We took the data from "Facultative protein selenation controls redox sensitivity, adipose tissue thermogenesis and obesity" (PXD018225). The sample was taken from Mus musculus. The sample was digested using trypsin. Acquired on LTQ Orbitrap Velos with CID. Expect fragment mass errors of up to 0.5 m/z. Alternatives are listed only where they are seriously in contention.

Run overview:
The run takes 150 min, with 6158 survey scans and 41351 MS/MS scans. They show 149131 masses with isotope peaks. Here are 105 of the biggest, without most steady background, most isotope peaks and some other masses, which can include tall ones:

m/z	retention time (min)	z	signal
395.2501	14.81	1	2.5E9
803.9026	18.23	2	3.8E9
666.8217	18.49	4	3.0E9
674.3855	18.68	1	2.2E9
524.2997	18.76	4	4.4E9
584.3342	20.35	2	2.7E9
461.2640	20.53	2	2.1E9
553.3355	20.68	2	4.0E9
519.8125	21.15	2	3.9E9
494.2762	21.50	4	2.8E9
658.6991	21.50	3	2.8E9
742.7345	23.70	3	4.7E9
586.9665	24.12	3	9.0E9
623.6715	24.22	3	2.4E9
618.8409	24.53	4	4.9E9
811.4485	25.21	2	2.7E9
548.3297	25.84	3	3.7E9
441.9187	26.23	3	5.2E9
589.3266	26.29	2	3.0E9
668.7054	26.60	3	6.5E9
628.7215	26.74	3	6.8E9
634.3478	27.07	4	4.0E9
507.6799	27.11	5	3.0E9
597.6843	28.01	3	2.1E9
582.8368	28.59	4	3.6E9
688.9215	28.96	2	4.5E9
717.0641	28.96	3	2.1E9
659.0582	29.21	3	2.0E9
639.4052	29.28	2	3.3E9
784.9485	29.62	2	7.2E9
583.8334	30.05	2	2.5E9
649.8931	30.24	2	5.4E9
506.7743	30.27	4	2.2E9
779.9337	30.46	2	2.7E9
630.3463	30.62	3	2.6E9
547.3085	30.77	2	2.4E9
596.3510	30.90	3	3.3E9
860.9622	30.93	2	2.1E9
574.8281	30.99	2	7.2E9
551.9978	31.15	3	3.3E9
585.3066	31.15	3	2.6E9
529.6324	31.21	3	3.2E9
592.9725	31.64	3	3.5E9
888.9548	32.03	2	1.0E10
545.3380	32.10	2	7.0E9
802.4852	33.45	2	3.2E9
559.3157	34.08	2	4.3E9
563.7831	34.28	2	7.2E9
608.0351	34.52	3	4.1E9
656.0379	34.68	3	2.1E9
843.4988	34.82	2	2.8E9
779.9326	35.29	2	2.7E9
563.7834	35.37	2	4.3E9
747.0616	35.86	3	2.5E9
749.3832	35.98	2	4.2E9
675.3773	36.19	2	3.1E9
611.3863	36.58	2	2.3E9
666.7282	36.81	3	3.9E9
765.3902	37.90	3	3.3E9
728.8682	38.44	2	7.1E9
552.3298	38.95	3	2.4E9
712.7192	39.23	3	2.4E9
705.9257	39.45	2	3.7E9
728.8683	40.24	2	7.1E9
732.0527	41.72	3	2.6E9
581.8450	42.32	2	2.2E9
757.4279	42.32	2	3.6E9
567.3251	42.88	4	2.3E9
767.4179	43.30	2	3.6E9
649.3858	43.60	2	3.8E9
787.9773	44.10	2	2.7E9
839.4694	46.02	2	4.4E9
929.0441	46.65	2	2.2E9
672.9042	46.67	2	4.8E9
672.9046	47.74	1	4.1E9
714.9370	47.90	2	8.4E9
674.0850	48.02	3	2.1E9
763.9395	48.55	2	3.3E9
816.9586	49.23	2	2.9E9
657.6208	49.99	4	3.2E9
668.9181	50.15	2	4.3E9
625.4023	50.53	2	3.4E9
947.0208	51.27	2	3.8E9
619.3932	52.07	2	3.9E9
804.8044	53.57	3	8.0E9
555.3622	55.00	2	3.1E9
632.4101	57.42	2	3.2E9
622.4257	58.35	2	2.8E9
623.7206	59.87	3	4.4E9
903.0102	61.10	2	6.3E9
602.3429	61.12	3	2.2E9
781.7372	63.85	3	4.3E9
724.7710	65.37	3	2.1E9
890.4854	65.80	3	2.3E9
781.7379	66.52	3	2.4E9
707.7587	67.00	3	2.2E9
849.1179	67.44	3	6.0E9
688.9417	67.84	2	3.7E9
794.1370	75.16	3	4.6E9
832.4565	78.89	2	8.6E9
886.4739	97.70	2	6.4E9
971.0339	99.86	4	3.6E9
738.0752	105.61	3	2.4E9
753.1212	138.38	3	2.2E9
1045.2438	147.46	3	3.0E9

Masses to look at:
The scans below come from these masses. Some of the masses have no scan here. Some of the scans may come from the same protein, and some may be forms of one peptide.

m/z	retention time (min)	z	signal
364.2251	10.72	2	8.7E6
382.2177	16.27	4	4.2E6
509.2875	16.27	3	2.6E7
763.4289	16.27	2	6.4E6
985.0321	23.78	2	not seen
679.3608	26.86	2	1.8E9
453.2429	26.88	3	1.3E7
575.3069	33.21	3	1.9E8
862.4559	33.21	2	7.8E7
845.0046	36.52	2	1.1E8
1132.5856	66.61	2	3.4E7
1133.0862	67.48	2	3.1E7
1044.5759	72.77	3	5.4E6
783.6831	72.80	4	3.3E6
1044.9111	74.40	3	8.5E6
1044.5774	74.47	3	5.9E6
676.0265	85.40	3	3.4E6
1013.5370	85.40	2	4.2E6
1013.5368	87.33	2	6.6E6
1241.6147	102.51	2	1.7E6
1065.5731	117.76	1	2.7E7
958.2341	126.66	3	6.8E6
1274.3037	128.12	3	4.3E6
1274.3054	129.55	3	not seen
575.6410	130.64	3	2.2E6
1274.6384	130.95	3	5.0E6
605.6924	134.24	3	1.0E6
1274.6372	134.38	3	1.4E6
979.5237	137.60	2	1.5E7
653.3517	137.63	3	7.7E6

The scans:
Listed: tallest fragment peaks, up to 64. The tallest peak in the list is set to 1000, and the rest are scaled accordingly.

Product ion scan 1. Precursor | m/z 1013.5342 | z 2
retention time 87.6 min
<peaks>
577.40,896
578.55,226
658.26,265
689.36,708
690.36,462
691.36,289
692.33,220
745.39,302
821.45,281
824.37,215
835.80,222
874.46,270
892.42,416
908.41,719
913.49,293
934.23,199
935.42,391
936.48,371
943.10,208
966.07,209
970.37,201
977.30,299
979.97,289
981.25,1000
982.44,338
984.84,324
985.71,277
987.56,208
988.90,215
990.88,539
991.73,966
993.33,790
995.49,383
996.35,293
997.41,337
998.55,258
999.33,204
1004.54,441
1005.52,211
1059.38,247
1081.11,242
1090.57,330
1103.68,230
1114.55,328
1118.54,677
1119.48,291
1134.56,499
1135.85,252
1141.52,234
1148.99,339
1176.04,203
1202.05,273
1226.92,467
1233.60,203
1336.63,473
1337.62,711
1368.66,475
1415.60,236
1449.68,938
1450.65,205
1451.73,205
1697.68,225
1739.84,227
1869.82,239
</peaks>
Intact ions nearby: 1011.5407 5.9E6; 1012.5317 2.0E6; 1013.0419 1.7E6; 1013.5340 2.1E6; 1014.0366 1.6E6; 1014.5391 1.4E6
Peptide call: (tmt)-C(nem)TVSFLLSEDGSGK(tmt)
Assignment confidence: 99%
Fragment assignments:
y4	577.40
y4+i	578.55
b3	658.26
y5	692.33
b4	745.39
y6	821.45
b5-H2O	874.46
b5	892.42
y7	908.41
b6-H2O	987.56
parent-H2O²⁺	1004.54
b6	1005.52
b7	1118.54
b7+i	1119.48
y9	1134.56
y11	1368.66
b10	1449.68
b10+i	1450.65

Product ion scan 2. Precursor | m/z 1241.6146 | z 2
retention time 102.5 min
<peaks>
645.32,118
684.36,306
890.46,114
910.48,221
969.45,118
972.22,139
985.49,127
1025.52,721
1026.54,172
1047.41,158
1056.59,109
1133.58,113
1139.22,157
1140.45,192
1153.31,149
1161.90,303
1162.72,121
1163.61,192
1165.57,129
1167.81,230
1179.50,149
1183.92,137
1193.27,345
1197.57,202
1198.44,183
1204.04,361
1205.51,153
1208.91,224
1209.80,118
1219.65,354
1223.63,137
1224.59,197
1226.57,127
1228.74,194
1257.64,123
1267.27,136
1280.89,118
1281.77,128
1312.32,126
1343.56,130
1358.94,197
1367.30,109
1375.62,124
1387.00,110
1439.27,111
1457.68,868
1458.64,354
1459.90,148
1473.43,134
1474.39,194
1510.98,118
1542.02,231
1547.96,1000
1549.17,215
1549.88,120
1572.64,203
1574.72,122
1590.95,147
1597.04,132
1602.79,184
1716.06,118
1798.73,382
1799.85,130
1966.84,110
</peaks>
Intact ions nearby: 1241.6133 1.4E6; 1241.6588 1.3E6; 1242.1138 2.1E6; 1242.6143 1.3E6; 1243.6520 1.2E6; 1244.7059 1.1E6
Peptide call: (tmt)-EGGPNPEN(deam)NSSLANILELC(nem)R
Assignment confidence: 90%
Fragment assignments:
y4	645.32
b5	684.36
b7	910.48
y7	985.49
b8	1025.52
b8+i	1026.54
y8	1056.59
b10	1226.57
y11	1343.56
y12	1457.68
y12+i	1458.64
y13	1572.64
y15	1798.73
y15+i	1799.85
b17	1966.84

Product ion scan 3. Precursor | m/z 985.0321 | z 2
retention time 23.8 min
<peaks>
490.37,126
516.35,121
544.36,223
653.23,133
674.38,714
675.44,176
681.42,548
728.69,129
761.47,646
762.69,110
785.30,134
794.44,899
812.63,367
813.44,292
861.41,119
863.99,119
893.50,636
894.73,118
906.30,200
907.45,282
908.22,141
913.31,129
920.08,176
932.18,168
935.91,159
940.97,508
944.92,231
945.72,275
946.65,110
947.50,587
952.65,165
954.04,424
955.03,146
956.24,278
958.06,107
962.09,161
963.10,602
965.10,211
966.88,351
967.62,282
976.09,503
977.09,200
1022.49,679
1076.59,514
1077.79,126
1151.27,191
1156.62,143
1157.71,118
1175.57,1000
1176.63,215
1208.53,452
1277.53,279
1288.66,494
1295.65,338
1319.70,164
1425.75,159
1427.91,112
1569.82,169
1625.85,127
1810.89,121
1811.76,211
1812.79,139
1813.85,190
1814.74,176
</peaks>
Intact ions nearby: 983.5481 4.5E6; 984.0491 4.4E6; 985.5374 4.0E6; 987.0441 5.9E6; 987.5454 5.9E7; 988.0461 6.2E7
Peptide call: (tmt)-ENAHIVEWSPSGGK(tmt)
Assignment confidence: 99%
Fragment assignments:
y3	490.37
a3	516.35
b3	544.36
y5	674.38
y5+i	675.44
b4	681.42
y6	761.47
b5	794.44
b6	893.50
y7	947.50
parent-H2O²⁺	976.09
b7	1022.49
y8	1076.59
y9	1175.57
y9+i	1176.63
b8	1208.53
y10	1288.66
b9	1295.65
y11	1425.75

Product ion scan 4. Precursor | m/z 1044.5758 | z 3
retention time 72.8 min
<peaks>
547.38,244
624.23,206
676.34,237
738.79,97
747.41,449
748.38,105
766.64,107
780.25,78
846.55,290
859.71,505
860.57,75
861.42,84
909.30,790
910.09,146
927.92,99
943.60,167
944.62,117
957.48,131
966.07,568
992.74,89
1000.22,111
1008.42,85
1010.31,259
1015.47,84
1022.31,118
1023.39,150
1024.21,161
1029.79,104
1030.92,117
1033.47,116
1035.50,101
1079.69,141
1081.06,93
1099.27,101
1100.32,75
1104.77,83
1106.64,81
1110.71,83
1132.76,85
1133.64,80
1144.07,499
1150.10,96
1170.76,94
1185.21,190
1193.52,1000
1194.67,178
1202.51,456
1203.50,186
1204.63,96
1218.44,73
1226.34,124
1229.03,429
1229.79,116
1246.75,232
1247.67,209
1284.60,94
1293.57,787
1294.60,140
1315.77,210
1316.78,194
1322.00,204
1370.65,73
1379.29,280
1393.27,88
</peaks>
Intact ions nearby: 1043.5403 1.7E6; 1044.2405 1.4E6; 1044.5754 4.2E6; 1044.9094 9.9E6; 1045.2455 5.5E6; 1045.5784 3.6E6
Peptide call: (tmt)-K(tmt)TFPTVNPSTGEVIC(nem)QVAEGNK(tmt)
Assignment confidence: 99%
Fragment assignments:
y3	547.38
y4	676.34
y5	747.41
y5+i	748.38
b10²⁺	766.64
y6	846.55
b12²⁺	859.71
b13²⁺	909.30
y15²⁺	943.60
y7-NH3	957.48
b15²⁺	1079.69
b6	1132.76
b16²⁺	1144.07
b17²⁺	1193.52
y8	1202.51
y8+i	1203.50
b18²⁺	1229.03
b7	1246.75
b7+i	1247.67
b19²⁺	1293.57
y9 or a8	1315.77
b20²⁺	1322.00

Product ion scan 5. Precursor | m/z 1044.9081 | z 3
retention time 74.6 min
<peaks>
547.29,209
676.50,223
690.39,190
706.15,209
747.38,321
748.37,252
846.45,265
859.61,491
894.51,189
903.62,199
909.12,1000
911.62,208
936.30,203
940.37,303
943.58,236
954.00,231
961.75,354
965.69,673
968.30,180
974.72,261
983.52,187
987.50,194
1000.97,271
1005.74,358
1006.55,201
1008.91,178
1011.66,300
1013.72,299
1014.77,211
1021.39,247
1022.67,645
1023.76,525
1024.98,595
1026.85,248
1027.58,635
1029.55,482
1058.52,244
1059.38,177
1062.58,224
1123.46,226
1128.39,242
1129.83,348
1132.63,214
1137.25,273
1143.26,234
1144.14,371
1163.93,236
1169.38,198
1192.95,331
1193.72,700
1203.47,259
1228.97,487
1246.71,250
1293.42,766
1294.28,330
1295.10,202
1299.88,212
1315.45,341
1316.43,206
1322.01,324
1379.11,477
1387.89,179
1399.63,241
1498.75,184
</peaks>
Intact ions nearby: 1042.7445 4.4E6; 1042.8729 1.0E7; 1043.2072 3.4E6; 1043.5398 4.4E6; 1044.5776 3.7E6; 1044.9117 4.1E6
Against scan 4, the neutral mass is about 1.00 Da heavier. Shared peaks include that scan's b16²⁺, b17²⁺, b18²⁺, b20²⁺, y3, y4, y5 and y6.
Peptide call: (tmt)-K(tmt)TFPTVNPSTGEVIC(nem)Q(deam)VAEGNK(tmt)
Assignment confidence: 85%
Other candidates: (tmt)-K(tmt)TFPTVN(deam)PSTGEVIC(nem)QVAEGNK(tmt) [5%]
Fragment assignments, assuming the first:
y3	547.29
y4	676.50
y5	747.38
y6	846.45
b12²⁺	859.61
b13²⁺	909.12
b14²⁺	965.69
y16²⁺	1000.97
b6	1132.63
b16²⁺	1144.14
b17²⁺	1193.72
y8	1203.47
b18²⁺	1228.97
b7	1246.71
b20²⁺	1322.01
b21²⁺	1379.11

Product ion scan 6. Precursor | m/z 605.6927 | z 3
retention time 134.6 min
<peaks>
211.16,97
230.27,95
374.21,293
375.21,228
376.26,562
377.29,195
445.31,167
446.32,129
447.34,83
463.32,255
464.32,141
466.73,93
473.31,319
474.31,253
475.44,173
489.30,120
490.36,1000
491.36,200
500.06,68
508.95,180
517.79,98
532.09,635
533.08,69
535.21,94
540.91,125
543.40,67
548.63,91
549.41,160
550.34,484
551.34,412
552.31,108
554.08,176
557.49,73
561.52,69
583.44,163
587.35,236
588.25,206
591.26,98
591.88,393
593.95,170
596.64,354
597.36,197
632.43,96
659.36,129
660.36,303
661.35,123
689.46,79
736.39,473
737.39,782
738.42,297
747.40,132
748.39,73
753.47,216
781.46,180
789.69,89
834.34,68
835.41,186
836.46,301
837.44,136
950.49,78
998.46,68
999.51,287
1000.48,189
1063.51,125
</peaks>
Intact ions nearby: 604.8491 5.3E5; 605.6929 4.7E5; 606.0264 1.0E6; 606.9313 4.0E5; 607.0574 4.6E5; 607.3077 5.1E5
Peptide call: (tmt)-HASVQNDFVVLK(tmt)
Assignment confidence: 40%
Fragment assignments:
y1	376.26
y1+i	377.29
y2	489.30
y7²⁺	532.09
y8²⁺	596.64
y10²⁺	689.46
y5	834.34
y7	1063.51

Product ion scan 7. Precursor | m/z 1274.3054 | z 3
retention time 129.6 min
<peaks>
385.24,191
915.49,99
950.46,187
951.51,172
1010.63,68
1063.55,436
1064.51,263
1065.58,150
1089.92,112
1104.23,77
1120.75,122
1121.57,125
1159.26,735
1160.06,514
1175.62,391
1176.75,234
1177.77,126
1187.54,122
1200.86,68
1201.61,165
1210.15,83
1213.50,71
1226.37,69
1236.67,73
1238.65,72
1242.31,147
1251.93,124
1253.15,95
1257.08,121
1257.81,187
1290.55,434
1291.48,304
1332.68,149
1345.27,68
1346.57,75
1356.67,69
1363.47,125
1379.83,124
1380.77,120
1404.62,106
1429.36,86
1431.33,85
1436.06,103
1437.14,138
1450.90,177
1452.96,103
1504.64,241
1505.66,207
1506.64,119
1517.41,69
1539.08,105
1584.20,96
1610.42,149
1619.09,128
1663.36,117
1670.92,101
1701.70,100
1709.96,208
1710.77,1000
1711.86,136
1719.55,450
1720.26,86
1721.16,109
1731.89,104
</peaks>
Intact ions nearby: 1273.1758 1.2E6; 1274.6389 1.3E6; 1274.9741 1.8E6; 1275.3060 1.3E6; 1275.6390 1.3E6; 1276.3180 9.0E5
Peptide call: (tmt)-TVSYNGVLGPEC(nem)GTEDINLTLDPYSENSIPLR
Assignment confidence: 90%
Fragment assignments:
y3	385.24
y8	915.49
b7	950.46
b8	1063.55
b8+i	1064.51
b19²⁺	1159.26
y10	1175.62
y10+i	1176.75
b21-H2O²⁺	1257.08
y11	1290.55
y11+i	1291.48
b11	1346.57
y24²⁺	1379.83
y25²⁺	1436.06
y13	1504.64
y13+i	1505.66
b27²⁺	1619.09
b29-H2O²⁺	1709.96
y15	1731.89

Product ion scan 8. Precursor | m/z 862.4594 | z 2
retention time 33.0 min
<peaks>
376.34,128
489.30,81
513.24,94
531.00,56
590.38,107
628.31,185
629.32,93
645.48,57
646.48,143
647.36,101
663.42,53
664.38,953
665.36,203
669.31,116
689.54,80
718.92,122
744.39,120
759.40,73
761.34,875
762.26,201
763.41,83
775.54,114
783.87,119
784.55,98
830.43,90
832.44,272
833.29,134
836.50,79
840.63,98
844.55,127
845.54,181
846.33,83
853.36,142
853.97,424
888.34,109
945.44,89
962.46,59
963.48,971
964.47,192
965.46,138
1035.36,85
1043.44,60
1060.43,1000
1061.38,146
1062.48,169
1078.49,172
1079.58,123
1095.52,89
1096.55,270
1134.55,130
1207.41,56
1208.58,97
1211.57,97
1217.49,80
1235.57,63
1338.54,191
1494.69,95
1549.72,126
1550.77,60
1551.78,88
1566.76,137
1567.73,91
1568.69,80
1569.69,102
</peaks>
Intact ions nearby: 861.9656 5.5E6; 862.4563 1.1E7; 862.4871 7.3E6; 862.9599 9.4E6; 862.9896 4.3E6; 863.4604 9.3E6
Peptide call: (tmt)-RMEDALDNYVIR
Assignment confidence: 99%
Fragment assignments:
a2	489.30
b3-H2O	628.31
y5	664.38
y5+i	665.36
b10²⁺	718.92
b4-NH3	744.39
b4	761.34
b4+i	762.26
b11²⁺	775.54
b5	832.44
b5+i	833.29
parent-H2O²⁺	853.36
b6	945.44
y8	963.48
y8+i	964.47
b7-NH3	1043.44
b7	1060.43
b7+i	1061.38
y9	1078.49
y9+i	1079.58
y10	1207.41
y11	1338.54
b11	1549.72
b11+i	1550.77

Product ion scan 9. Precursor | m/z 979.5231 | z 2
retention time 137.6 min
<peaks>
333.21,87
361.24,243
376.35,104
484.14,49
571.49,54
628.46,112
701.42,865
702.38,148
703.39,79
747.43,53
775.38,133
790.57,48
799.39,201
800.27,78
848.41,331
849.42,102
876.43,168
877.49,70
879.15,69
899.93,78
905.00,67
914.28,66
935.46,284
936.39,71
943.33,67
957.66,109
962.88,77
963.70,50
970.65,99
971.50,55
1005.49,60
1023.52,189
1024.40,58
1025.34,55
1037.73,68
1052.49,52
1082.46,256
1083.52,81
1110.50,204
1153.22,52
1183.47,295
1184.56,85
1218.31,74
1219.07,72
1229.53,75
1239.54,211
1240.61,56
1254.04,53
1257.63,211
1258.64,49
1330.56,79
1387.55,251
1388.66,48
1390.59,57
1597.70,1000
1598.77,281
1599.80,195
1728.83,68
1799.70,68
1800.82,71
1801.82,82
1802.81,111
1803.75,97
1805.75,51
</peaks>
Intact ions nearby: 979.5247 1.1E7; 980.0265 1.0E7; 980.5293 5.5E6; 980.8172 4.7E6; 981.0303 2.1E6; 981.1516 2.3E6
Peptide call: (tmt)-MPLGFTFSFPC(nem)K(tmt)
Assignment confidence: 99%
Fragment assignments:
a1	333.21
b1	361.24
y1	376.35
b3	571.49
b4	628.46
y3	701.42
y3+i	702.38
a5	747.43
b5	775.38
y11²⁺	799.39
y4	848.41
y4+i	849.42
b6	876.43
b6+i	877.49
y5	935.46
y5+i	936.39
parent-H2O²⁺	970.65
b7-H2O	1005.49
b7	1023.52
b7+i	1024.40
y6	1082.46
y6+i	1083.52
b8	1110.50
y7	1183.47
y7+i	1184.56
a9	1229.53
b9-H2O	1239.54
b9-H2O+i	1240.61
b9	1257.63
b9+i	1258.64
y8	1330.56
y9	1387.55
y9+i	1388.66
y11	1597.70
y11+i	1598.77

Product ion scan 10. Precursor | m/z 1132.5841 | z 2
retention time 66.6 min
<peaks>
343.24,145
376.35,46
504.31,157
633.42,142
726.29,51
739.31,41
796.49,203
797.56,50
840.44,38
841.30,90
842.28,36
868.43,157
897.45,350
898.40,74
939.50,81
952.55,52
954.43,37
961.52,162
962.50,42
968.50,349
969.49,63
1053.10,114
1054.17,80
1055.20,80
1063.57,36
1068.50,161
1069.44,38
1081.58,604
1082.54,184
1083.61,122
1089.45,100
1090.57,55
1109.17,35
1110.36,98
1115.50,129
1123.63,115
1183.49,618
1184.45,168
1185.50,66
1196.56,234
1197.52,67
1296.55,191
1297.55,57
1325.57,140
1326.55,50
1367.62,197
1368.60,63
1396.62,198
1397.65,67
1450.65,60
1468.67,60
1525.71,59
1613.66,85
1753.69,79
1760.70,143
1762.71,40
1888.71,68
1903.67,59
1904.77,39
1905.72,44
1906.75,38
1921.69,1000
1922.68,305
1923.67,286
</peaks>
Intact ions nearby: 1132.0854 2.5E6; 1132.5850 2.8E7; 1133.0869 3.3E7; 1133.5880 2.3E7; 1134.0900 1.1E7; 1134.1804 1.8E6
Peptide call: (tmt)-LPAC(nem)EAEDLATYEQK(tmt)
Assignment confidence: 99%
Fragment assignments:
b1	343.24
y1	376.35
y2	504.31
y3	633.42
b4	739.31
y4	796.49
y4+i	797.56
a5	840.44
b5	868.43
y5	897.45
y5+i	898.40
b6	939.50
y14-H2O²⁺	952.55
y14²⁺	961.52
y6	968.50
y6+i	969.49
y7-H2O	1063.57
b7	1068.50
b7+i	1069.44
y7	1081.58
y7+i	1082.54
parent-H2O²⁺	1123.63
b8	1183.49
b8+i	1184.45
y8	1196.56
y8+i	1197.52
b9	1296.55
b9+i	1297.55
y9	1325.57
y9+i	1326.55
b10	1367.62
b10+i	1368.60
y10	1396.62
y10+i	1397.65
b11-H2O	1450.65
b11	1468.67
y11	1525.71
b12-H2O	1613.66
y12	1753.69
b13	1760.70
b14	1888.71
y14	1921.69
y14+i	1922.68

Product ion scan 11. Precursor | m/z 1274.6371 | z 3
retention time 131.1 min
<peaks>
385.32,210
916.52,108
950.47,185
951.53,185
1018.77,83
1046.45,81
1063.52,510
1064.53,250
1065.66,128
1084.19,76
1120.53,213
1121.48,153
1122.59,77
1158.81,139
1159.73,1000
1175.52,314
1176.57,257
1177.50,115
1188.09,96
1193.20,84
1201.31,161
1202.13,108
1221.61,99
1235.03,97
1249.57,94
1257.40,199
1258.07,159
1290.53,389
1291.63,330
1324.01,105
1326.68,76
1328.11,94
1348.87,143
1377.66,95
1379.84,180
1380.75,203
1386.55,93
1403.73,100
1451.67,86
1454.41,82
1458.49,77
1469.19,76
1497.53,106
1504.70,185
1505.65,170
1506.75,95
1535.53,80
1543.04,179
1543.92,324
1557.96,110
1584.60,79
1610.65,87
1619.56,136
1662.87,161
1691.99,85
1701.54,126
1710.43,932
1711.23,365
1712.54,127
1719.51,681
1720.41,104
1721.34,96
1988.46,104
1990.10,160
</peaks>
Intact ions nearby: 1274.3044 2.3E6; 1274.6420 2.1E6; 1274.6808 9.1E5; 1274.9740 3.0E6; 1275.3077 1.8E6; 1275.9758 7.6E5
Relative to scan 7, this peptide measures about 1.00 Da heavier. Shared peaks include that scan's b19²⁺, b27²⁺, y3, y10, y11, y13 and y24²⁺.
Peptide call: (tmt)-TVSYN(deam)GVLGPEC(nem)GTEDINLTLDPYSENSIPLR
Assignment confidence: 65%
Fragment assignments:
y3	385.32
b17²⁺ or b8-H2O	1046.45
b19²⁺	1159.73
y10	1175.52
y10+i	1176.57
b20-H2O²⁺	1201.31
y11	1290.53
y11+i	1291.63
b22²⁺	1324.01
y24²⁺	1379.84
y12-NH3	1386.55
y12	1403.73
b24²⁺	1454.41
b25²⁺	1497.53
y13	1504.70
y13+i	1505.65
b27²⁺	1619.56
b28²⁺	1662.87
b29-H2O²⁺	1710.43
b29²⁺	1719.51

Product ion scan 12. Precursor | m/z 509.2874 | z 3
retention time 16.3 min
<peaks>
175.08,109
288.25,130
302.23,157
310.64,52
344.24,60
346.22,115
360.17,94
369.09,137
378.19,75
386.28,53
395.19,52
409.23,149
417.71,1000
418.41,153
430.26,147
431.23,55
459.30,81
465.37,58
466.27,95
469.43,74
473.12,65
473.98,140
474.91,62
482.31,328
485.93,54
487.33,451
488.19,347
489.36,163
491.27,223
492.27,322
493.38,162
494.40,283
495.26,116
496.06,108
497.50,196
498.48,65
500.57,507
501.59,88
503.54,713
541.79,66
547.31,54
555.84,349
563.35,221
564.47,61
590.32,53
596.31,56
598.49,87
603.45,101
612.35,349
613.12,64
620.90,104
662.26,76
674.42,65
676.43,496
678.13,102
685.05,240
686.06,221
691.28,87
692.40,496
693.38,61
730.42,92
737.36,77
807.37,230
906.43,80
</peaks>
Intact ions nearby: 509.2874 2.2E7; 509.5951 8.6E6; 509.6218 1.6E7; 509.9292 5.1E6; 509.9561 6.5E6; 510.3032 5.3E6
Peptide call: (tmt)-RPHVDEFLQR
Assignment confidence: 99%
Fragment assignments:
y1	175.08
b4²⁺	360.17
b1	386.28
y6-H2O²⁺	395.19
b5²⁺	417.71
b2-H2O	465.37
b2-NH3	466.27
b6²⁺	482.31
parent-H2O³⁺	503.54
b7²⁺	555.84
y4	563.35
y4+i	564.47
b8-H2O²⁺ or b3-NH3	603.45
b8²⁺	612.35
y5-H2O	674.42
b9²⁺	676.43
y5	692.40
y5+i	693.38
y6	807.37
y7	906.43

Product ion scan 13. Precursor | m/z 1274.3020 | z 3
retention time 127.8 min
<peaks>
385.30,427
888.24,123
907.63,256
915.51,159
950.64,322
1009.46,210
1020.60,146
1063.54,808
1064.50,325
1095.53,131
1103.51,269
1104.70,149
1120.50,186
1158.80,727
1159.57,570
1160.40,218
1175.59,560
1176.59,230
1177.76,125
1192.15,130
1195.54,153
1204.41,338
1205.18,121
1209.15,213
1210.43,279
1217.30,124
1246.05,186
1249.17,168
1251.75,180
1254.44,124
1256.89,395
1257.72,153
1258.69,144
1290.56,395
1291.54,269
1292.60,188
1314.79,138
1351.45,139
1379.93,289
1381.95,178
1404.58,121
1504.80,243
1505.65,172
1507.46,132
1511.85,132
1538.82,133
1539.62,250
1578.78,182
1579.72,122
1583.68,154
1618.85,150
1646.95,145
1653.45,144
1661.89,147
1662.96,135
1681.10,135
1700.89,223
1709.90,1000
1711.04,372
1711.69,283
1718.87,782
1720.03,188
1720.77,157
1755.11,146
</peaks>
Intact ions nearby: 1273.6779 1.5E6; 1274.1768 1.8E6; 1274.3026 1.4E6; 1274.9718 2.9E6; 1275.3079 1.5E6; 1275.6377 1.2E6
Same precursor as scan 7, but 2 min earlier. Recurring here: scan 7's b19²⁺, b27²⁺, y3, y8, y10, y11, y13 and y24²⁺.
Peptide call: (tmt)-TVSYNGVLGPEC(nem)GTEDINLTLDPYSENSIPLR
Assignment confidence: 90%
Fragment assignments:
y3	385.30
y8	915.51
b7	950.64
b8	1063.54
b8+i	1064.50
y19²⁺	1095.53
b9-NH3	1103.51
b9-NH3+i	1104.70
b9	1120.50
b19²⁺	1158.80
y10	1175.59
y10+i	1176.59
y11	1290.56
y11+i	1291.54
b22-H2O²⁺	1314.79
y23²⁺	1351.45
y24²⁺	1379.93
y13	1504.80
y13+i	1505.65
b27²⁺	1618.85
b29-H2O²⁺	1709.90
b29²⁺	1718.87

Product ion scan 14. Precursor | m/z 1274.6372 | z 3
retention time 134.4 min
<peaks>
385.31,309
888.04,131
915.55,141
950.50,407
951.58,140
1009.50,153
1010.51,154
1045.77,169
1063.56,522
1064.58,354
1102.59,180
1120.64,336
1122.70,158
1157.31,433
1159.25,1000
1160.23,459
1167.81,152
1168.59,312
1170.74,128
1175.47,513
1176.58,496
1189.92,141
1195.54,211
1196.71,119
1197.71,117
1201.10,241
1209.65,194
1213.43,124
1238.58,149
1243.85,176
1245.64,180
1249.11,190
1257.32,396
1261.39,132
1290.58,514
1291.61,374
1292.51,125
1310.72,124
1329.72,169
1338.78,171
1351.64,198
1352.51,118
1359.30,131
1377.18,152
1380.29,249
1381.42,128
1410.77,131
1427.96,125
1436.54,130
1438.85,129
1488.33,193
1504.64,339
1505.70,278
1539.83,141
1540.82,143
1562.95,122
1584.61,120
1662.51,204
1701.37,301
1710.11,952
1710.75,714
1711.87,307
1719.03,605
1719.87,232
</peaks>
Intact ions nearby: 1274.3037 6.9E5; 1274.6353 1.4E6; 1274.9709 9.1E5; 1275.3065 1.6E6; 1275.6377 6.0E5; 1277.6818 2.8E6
Peptide call: (tmt)-TVSYNGVLGPEC(nem)GTEDINLTLDPYSENSIPLR as its M+1 isotope
Assignment confidence: 75%
Other candidates: (tmt)-TVSYNGVLGPEC(nem)GTEDINLTLDPYSEN(deam)SIPLR [10%]
Fragment assignments, assuming the first:
y3	385.31
y8	915.55
b7	950.50
b7+i	951.58
b8	1063.56
b8+i	1064.58
b18²⁺ or b9-H2O	1102.59
b9	1120.64
b19²⁺	1159.25
y10	1175.47
b20²⁺	1209.65
y21²⁺	1238.58
b21-H2O²⁺	1257.32
y11	1290.58
y11+i	1291.61
b11-NH3	1329.72
y25²⁺	1436.54
b25-H2O²⁺	1488.33
y13	1504.64
y13+i	1505.70
b28²⁺	1662.51
b29-H2O²⁺	1710.11
b29²⁺	1719.03

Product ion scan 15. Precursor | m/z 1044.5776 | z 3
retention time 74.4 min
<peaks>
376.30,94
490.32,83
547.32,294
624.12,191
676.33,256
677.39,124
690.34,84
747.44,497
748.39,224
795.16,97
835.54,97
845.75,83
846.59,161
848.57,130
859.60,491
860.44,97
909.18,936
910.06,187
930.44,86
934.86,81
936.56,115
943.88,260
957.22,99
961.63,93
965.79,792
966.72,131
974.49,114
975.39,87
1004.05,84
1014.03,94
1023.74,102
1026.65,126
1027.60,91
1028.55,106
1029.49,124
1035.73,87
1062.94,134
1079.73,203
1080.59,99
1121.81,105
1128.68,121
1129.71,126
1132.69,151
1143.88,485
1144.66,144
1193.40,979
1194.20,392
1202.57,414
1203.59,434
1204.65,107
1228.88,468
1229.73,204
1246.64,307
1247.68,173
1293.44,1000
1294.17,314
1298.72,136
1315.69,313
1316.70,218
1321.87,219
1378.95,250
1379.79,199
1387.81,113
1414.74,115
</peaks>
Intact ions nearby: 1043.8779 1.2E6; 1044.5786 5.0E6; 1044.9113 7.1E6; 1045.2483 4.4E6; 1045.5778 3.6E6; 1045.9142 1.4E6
The same precursor as scan 4, but 2 min later. The peaks in common include that scan's b18²⁺, b19²⁺, b20²⁺, y3, y4, y5, y6 and y8.
Peptide call: (tmt)-K(tmt)TFPTVNPSTGEVIC(nem)QVAEGNK(tmt)
Assignment confidence: 99%
Fragment assignments:
y1	376.30
y2	490.32
y3	547.32
b7²⁺	624.12
y4	676.33
y4+i	677.39
y5	747.44
y5+i	748.39
b11²⁺	795.16
b3	835.54
y6	846.59
b12²⁺	859.60
b13²⁺	909.18
b14²⁺	965.79
y7	974.49
y7+i	975.39
b15²⁺	1079.73
b6	1132.69
b16²⁺	1143.88
b17²⁺	1193.40
y8	1202.57
b18²⁺	1228.88
b7	1246.64
b7+i	1247.68
b19²⁺	1293.44
y9	1315.69
y9+i	1316.70
b20²⁺	1321.87
b21²⁺	1378.95
y10	1414.74

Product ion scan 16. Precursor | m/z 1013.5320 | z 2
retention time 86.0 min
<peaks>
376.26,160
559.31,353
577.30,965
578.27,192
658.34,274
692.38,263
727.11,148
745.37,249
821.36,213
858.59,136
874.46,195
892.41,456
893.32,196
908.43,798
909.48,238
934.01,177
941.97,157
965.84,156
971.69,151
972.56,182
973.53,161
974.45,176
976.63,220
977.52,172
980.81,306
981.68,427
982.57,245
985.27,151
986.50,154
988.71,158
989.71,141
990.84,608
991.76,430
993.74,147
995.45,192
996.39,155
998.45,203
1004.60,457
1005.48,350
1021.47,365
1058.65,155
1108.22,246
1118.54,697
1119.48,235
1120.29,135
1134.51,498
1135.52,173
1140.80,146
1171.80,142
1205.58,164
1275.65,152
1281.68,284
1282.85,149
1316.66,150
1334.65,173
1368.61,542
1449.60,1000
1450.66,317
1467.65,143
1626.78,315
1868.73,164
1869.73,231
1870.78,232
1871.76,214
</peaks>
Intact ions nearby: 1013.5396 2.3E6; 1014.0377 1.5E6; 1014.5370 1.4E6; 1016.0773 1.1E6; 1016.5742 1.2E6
Same precursor as scan 1, but 2 min earlier. Shared peaks include scan 1's b7, b10, y4, y5, y6, y7, y9 and y11.
Peptide call: (tmt)-C(nem)TVSFLLSEDGSGK(tmt)
Assignment confidence: 99%
Fragment assignments:
y1	376.26
b2	559.31
y4	577.30
y4+i	578.27
b3	658.34
y5	692.38
b4	745.37
y6	821.36
b5-H2O	874.46
b5	892.41
b5+i	893.32
y7	908.43
y7+i	909.48
parent-H2O²⁺	1004.60
y8	1021.47
b7	1118.54
b7+i	1119.48
y9	1134.51
y9+i	1135.52
b8	1205.58
y10	1281.68
y10+i	1282.85
b9-H2O	1316.66
b9	1334.65
y11	1368.61
b10	1449.60
b10+i	1450.66
y12	1467.65

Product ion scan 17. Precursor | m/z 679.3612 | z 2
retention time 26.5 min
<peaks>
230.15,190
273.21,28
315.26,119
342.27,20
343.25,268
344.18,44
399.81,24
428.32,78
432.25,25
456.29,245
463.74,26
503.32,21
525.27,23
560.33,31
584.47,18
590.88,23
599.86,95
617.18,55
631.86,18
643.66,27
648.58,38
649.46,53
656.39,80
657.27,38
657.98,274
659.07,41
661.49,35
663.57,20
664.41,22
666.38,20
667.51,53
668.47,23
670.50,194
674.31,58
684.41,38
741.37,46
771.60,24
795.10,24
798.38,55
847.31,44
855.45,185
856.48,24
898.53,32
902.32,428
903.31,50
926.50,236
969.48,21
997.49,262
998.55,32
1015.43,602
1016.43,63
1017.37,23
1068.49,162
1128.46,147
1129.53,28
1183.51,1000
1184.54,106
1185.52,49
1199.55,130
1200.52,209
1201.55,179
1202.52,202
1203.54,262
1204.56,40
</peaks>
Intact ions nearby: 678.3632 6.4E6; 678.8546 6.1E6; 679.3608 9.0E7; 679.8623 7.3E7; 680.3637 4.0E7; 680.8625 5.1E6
Peptide call: (tmt)-LLC(nem)GGGAAADR
Assignment confidence: 99%
Fragment assignments:
a1	315.26
b1	343.25
a2	428.32
y4	432.25
b2	456.29
y5	503.32
y6	560.33
y7	617.18
a3	656.39
b3-H2O	666.38
parent-H2O²⁺	670.50
y8	674.31
b3	684.41
b4	741.37
b5	798.38
b6	855.45
b6+i	856.48
a7	898.53
y9	902.32
y9+i	903.31
b7	926.50
a8	969.48
b8	997.49
b8+i	998.55
y10	1015.43
y10+i	1016.43
b9	1068.49
b10	1183.51
b10+i	1184.54

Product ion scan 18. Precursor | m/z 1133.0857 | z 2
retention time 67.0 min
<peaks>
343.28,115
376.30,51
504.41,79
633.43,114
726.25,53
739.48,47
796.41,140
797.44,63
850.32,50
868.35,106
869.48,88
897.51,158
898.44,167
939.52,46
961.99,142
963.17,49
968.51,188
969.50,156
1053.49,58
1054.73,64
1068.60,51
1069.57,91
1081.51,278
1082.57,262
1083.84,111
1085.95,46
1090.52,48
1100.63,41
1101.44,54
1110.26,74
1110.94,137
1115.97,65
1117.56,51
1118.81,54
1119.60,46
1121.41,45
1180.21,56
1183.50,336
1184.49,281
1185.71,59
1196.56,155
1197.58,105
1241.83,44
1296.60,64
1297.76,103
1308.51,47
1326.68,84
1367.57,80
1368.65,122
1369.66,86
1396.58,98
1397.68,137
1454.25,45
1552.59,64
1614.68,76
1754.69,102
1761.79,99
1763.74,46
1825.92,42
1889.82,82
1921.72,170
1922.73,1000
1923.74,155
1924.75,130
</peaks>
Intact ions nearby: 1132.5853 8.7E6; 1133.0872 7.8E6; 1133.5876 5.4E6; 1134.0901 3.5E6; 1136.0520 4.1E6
Peptide call: (tmt)-LPAC(nem)EAEDLATYEQK(tmt) as its M+1 isotope
Assignment confidence: 90%
Other candidates: (tmt)-LPAC(nem)EAEDLATYEQ(deam)K(tmt) [10%]
Fragment assignments, assuming the first:
b1	343.28
y1	376.30
y2	504.41
y3	633.43
b4	739.48
y4	796.41
y4+i	797.44
b5-H2O	850.32
b5	868.35
y5	897.51
b6	939.52
y6	968.51
b7	1068.60
y7	1081.51
b8	1183.50
b8+i	1184.49
y8	1196.56
y8+i	1197.58
b9	1296.60
y9-NH3	1308.51
b10	1367.57
y10	1396.58
b12-NH3	1614.68
y14	1921.72

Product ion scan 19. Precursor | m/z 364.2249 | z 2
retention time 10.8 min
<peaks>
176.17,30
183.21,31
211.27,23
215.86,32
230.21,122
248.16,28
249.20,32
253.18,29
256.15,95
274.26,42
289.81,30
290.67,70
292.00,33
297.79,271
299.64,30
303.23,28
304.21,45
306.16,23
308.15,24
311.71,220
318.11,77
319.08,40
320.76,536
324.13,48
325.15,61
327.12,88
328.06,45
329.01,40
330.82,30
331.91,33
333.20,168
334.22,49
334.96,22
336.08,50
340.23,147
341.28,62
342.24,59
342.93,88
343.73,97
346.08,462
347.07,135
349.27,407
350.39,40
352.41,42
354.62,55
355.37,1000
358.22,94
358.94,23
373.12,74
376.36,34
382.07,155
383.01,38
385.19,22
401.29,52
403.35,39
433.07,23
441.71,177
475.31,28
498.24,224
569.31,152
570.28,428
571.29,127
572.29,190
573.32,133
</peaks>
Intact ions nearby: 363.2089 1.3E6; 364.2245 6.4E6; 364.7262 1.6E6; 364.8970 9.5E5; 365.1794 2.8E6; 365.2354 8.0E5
Peptide call: unidentified

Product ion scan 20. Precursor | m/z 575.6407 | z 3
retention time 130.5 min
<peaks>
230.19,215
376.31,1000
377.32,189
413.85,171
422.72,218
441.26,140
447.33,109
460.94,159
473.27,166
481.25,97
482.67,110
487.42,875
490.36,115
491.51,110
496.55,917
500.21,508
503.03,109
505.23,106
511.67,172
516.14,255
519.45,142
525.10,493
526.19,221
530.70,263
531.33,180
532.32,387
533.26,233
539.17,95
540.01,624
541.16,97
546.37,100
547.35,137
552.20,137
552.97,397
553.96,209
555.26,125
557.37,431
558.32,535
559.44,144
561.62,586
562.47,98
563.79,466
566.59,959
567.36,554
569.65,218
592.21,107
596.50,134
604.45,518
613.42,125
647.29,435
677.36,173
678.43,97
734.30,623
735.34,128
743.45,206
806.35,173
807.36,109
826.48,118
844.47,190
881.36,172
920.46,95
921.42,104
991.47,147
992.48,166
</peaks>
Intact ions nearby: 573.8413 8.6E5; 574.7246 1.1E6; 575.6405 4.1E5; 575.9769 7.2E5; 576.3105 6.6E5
Peptide call: (tmt)-LPVGFTFSFPC(nem)R
Assignment confidence: 99%
Fragment assignments:
b6-H2O²⁺	413.85
b6²⁺	422.72
y6²⁺	441.26
b7-H2O²⁺	487.42
b7²⁺	496.55
y3	500.21
b8²⁺	540.01
b4	596.50
b9-H2O²⁺	604.45
b9²⁺	613.42
y4	647.29
y5	734.30
y5+i	735.34
b5	743.45
b6	844.47
y6	881.36
b7	991.47

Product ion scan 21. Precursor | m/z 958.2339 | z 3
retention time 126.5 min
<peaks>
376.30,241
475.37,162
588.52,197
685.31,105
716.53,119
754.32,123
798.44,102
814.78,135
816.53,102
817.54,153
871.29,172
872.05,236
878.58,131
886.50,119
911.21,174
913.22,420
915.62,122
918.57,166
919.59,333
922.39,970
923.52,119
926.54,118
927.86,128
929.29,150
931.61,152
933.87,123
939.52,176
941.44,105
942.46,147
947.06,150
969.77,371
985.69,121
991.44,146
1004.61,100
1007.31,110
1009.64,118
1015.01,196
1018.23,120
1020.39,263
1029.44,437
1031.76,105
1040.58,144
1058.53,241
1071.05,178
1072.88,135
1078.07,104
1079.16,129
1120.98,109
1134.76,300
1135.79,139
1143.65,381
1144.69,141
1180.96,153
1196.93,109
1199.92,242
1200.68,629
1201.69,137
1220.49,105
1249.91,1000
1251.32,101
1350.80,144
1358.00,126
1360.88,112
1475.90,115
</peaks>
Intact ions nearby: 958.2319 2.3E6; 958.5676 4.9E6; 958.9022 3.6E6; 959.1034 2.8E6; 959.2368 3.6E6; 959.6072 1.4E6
Peptide call: (tmt)-LQELNRVESESLLTLTTQLVK(tmt)
Assignment confidence: 95%
Fragment assignments:
y1	376.30
y2	475.37
y3	588.52
y4	716.53
b12²⁺	814.78
y5	817.54
b13²⁺	871.29
y6	918.57
y7	1031.76
b17²⁺	1079.16
b19²⁺	1199.92

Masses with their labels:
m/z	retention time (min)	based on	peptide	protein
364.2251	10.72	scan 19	unassigned	-
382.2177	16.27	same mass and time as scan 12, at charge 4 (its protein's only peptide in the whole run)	(tmt)-RPHVDEFLQR	Ctdsp1 (or a close relative) (rests on one peptide)
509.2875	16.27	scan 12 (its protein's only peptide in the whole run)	(tmt)-RPHVDEFLQR	Ctdsp1 (or a close relative) (rests on one peptide)
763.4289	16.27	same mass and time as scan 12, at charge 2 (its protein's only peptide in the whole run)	(tmt)-RPHVDEFLQR	Ctdsp1 (or a close relative) (rests on one peptide)
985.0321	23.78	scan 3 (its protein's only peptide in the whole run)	(tmt)-ENAHIVEWSPSGGK(tmt)	Pak1ip1 (rests on one peptide)
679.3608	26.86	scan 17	(tmt)-LLC(nem)GGGAAADR	Aldh2
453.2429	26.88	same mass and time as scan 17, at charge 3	(tmt)-LLC(nem)GGGAAADR	Aldh2
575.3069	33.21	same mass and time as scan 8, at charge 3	(tmt)-RMEDALDNYVIR	Pcca
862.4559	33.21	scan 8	(tmt)-RMEDALDNYVIR	Pcca
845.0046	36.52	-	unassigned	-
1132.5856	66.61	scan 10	(tmt)-LPAC(nem)EAEDLATYEQK(tmt)	Mrps27
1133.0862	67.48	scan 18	(tmt)-LPAC(nem)EAEDLATYEQK(tmt) as its M+1 isotope	Mrps27
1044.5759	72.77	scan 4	(tmt)-K(tmt)TFPTVNPSTGEVIC(nem)QVAEGNK(tmt)	Aldh2
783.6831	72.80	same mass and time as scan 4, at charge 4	(tmt)-K(tmt)TFPTVNPSTGEVIC(nem)QVAEGNK(tmt)	Aldh2
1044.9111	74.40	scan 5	(tmt)-K(tmt)TFPTVNPSTGEVIC(nem)Q(deam)VAEGNK(tmt) (site uncertain)	Aldh2
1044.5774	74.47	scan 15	(tmt)-K(tmt)TFPTVNPSTGEVIC(nem)QVAEGNK(tmt)	Aldh2
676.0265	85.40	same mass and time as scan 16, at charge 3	(tmt)-C(nem)TVSFLLSEDGSGK(tmt)	Hk1
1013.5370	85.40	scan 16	(tmt)-C(nem)TVSFLLSEDGSGK(tmt)	Hk1
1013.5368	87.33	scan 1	(tmt)-C(nem)TVSFLLSEDGSGK(tmt)	Hk1
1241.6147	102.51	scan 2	(tmt)-EGGPNPEN(deam)NSSLANILELC(nem)R	Taco1
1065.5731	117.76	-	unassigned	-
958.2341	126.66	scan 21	(tmt)-LQELNRVESESLLTLTTQLVK(tmt)	Mrps27
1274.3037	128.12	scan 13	(tmt)-TVSYNGVLGPEC(nem)GTEDINLTLDPYSENSIPLR	Tgm2
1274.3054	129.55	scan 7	(tmt)-TVSYNGVLGPEC(nem)GTEDINLTLDPYSENSIPLR	Tgm2
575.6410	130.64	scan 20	(tmt)-LPVGFTFSFPC(nem)R	Hk1
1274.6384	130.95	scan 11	(tmt)-TVSYN(deam)GVLGPEC(nem)GTEDINLTLDPYSENSIPLR (uncertain)	Tgm2, if the peptide is right
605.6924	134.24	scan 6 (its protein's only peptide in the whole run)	(tmt)-HASVQNDFVVLK(tmt) (only a guess)	Krt78 (or a close relative), if the peptide is right (rests on one peptide)
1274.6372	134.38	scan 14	(tmt)-TVSYNGVLGPEC(nem)GTEDINLTLDPYSENSIPLR as its M+1 isotope (modification uncertain)	Tgm2
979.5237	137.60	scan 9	(tmt)-MPLGFTFSFPC(nem)K(tmt)	Hk1
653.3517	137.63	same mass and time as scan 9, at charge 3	(tmt)-MPLGFTFSFPC(nem)K(tmt)	Hk1

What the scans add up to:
- Scans 1, 9, 16 and 20: 3 peptides of Hexokinase-1 (Hk1, P17710). These scans cover residues 204-215, 652-663 and 942-955 of its 974 residues.
- Scans 4, 5, 15 and 17: 2 peptides of Aldehyde dehydrogenase, mitochondrial (Aldh2, P47738). These scans cover residues 54-75 and 386-396 of its 519 residues.
- Scans 10, 18 and 21: 2 peptides of Small ribosomal subunit protein mS27 (Mrps27, Q8BK72). These scans cover residues 342-362 and 365-379 of its 415 residues.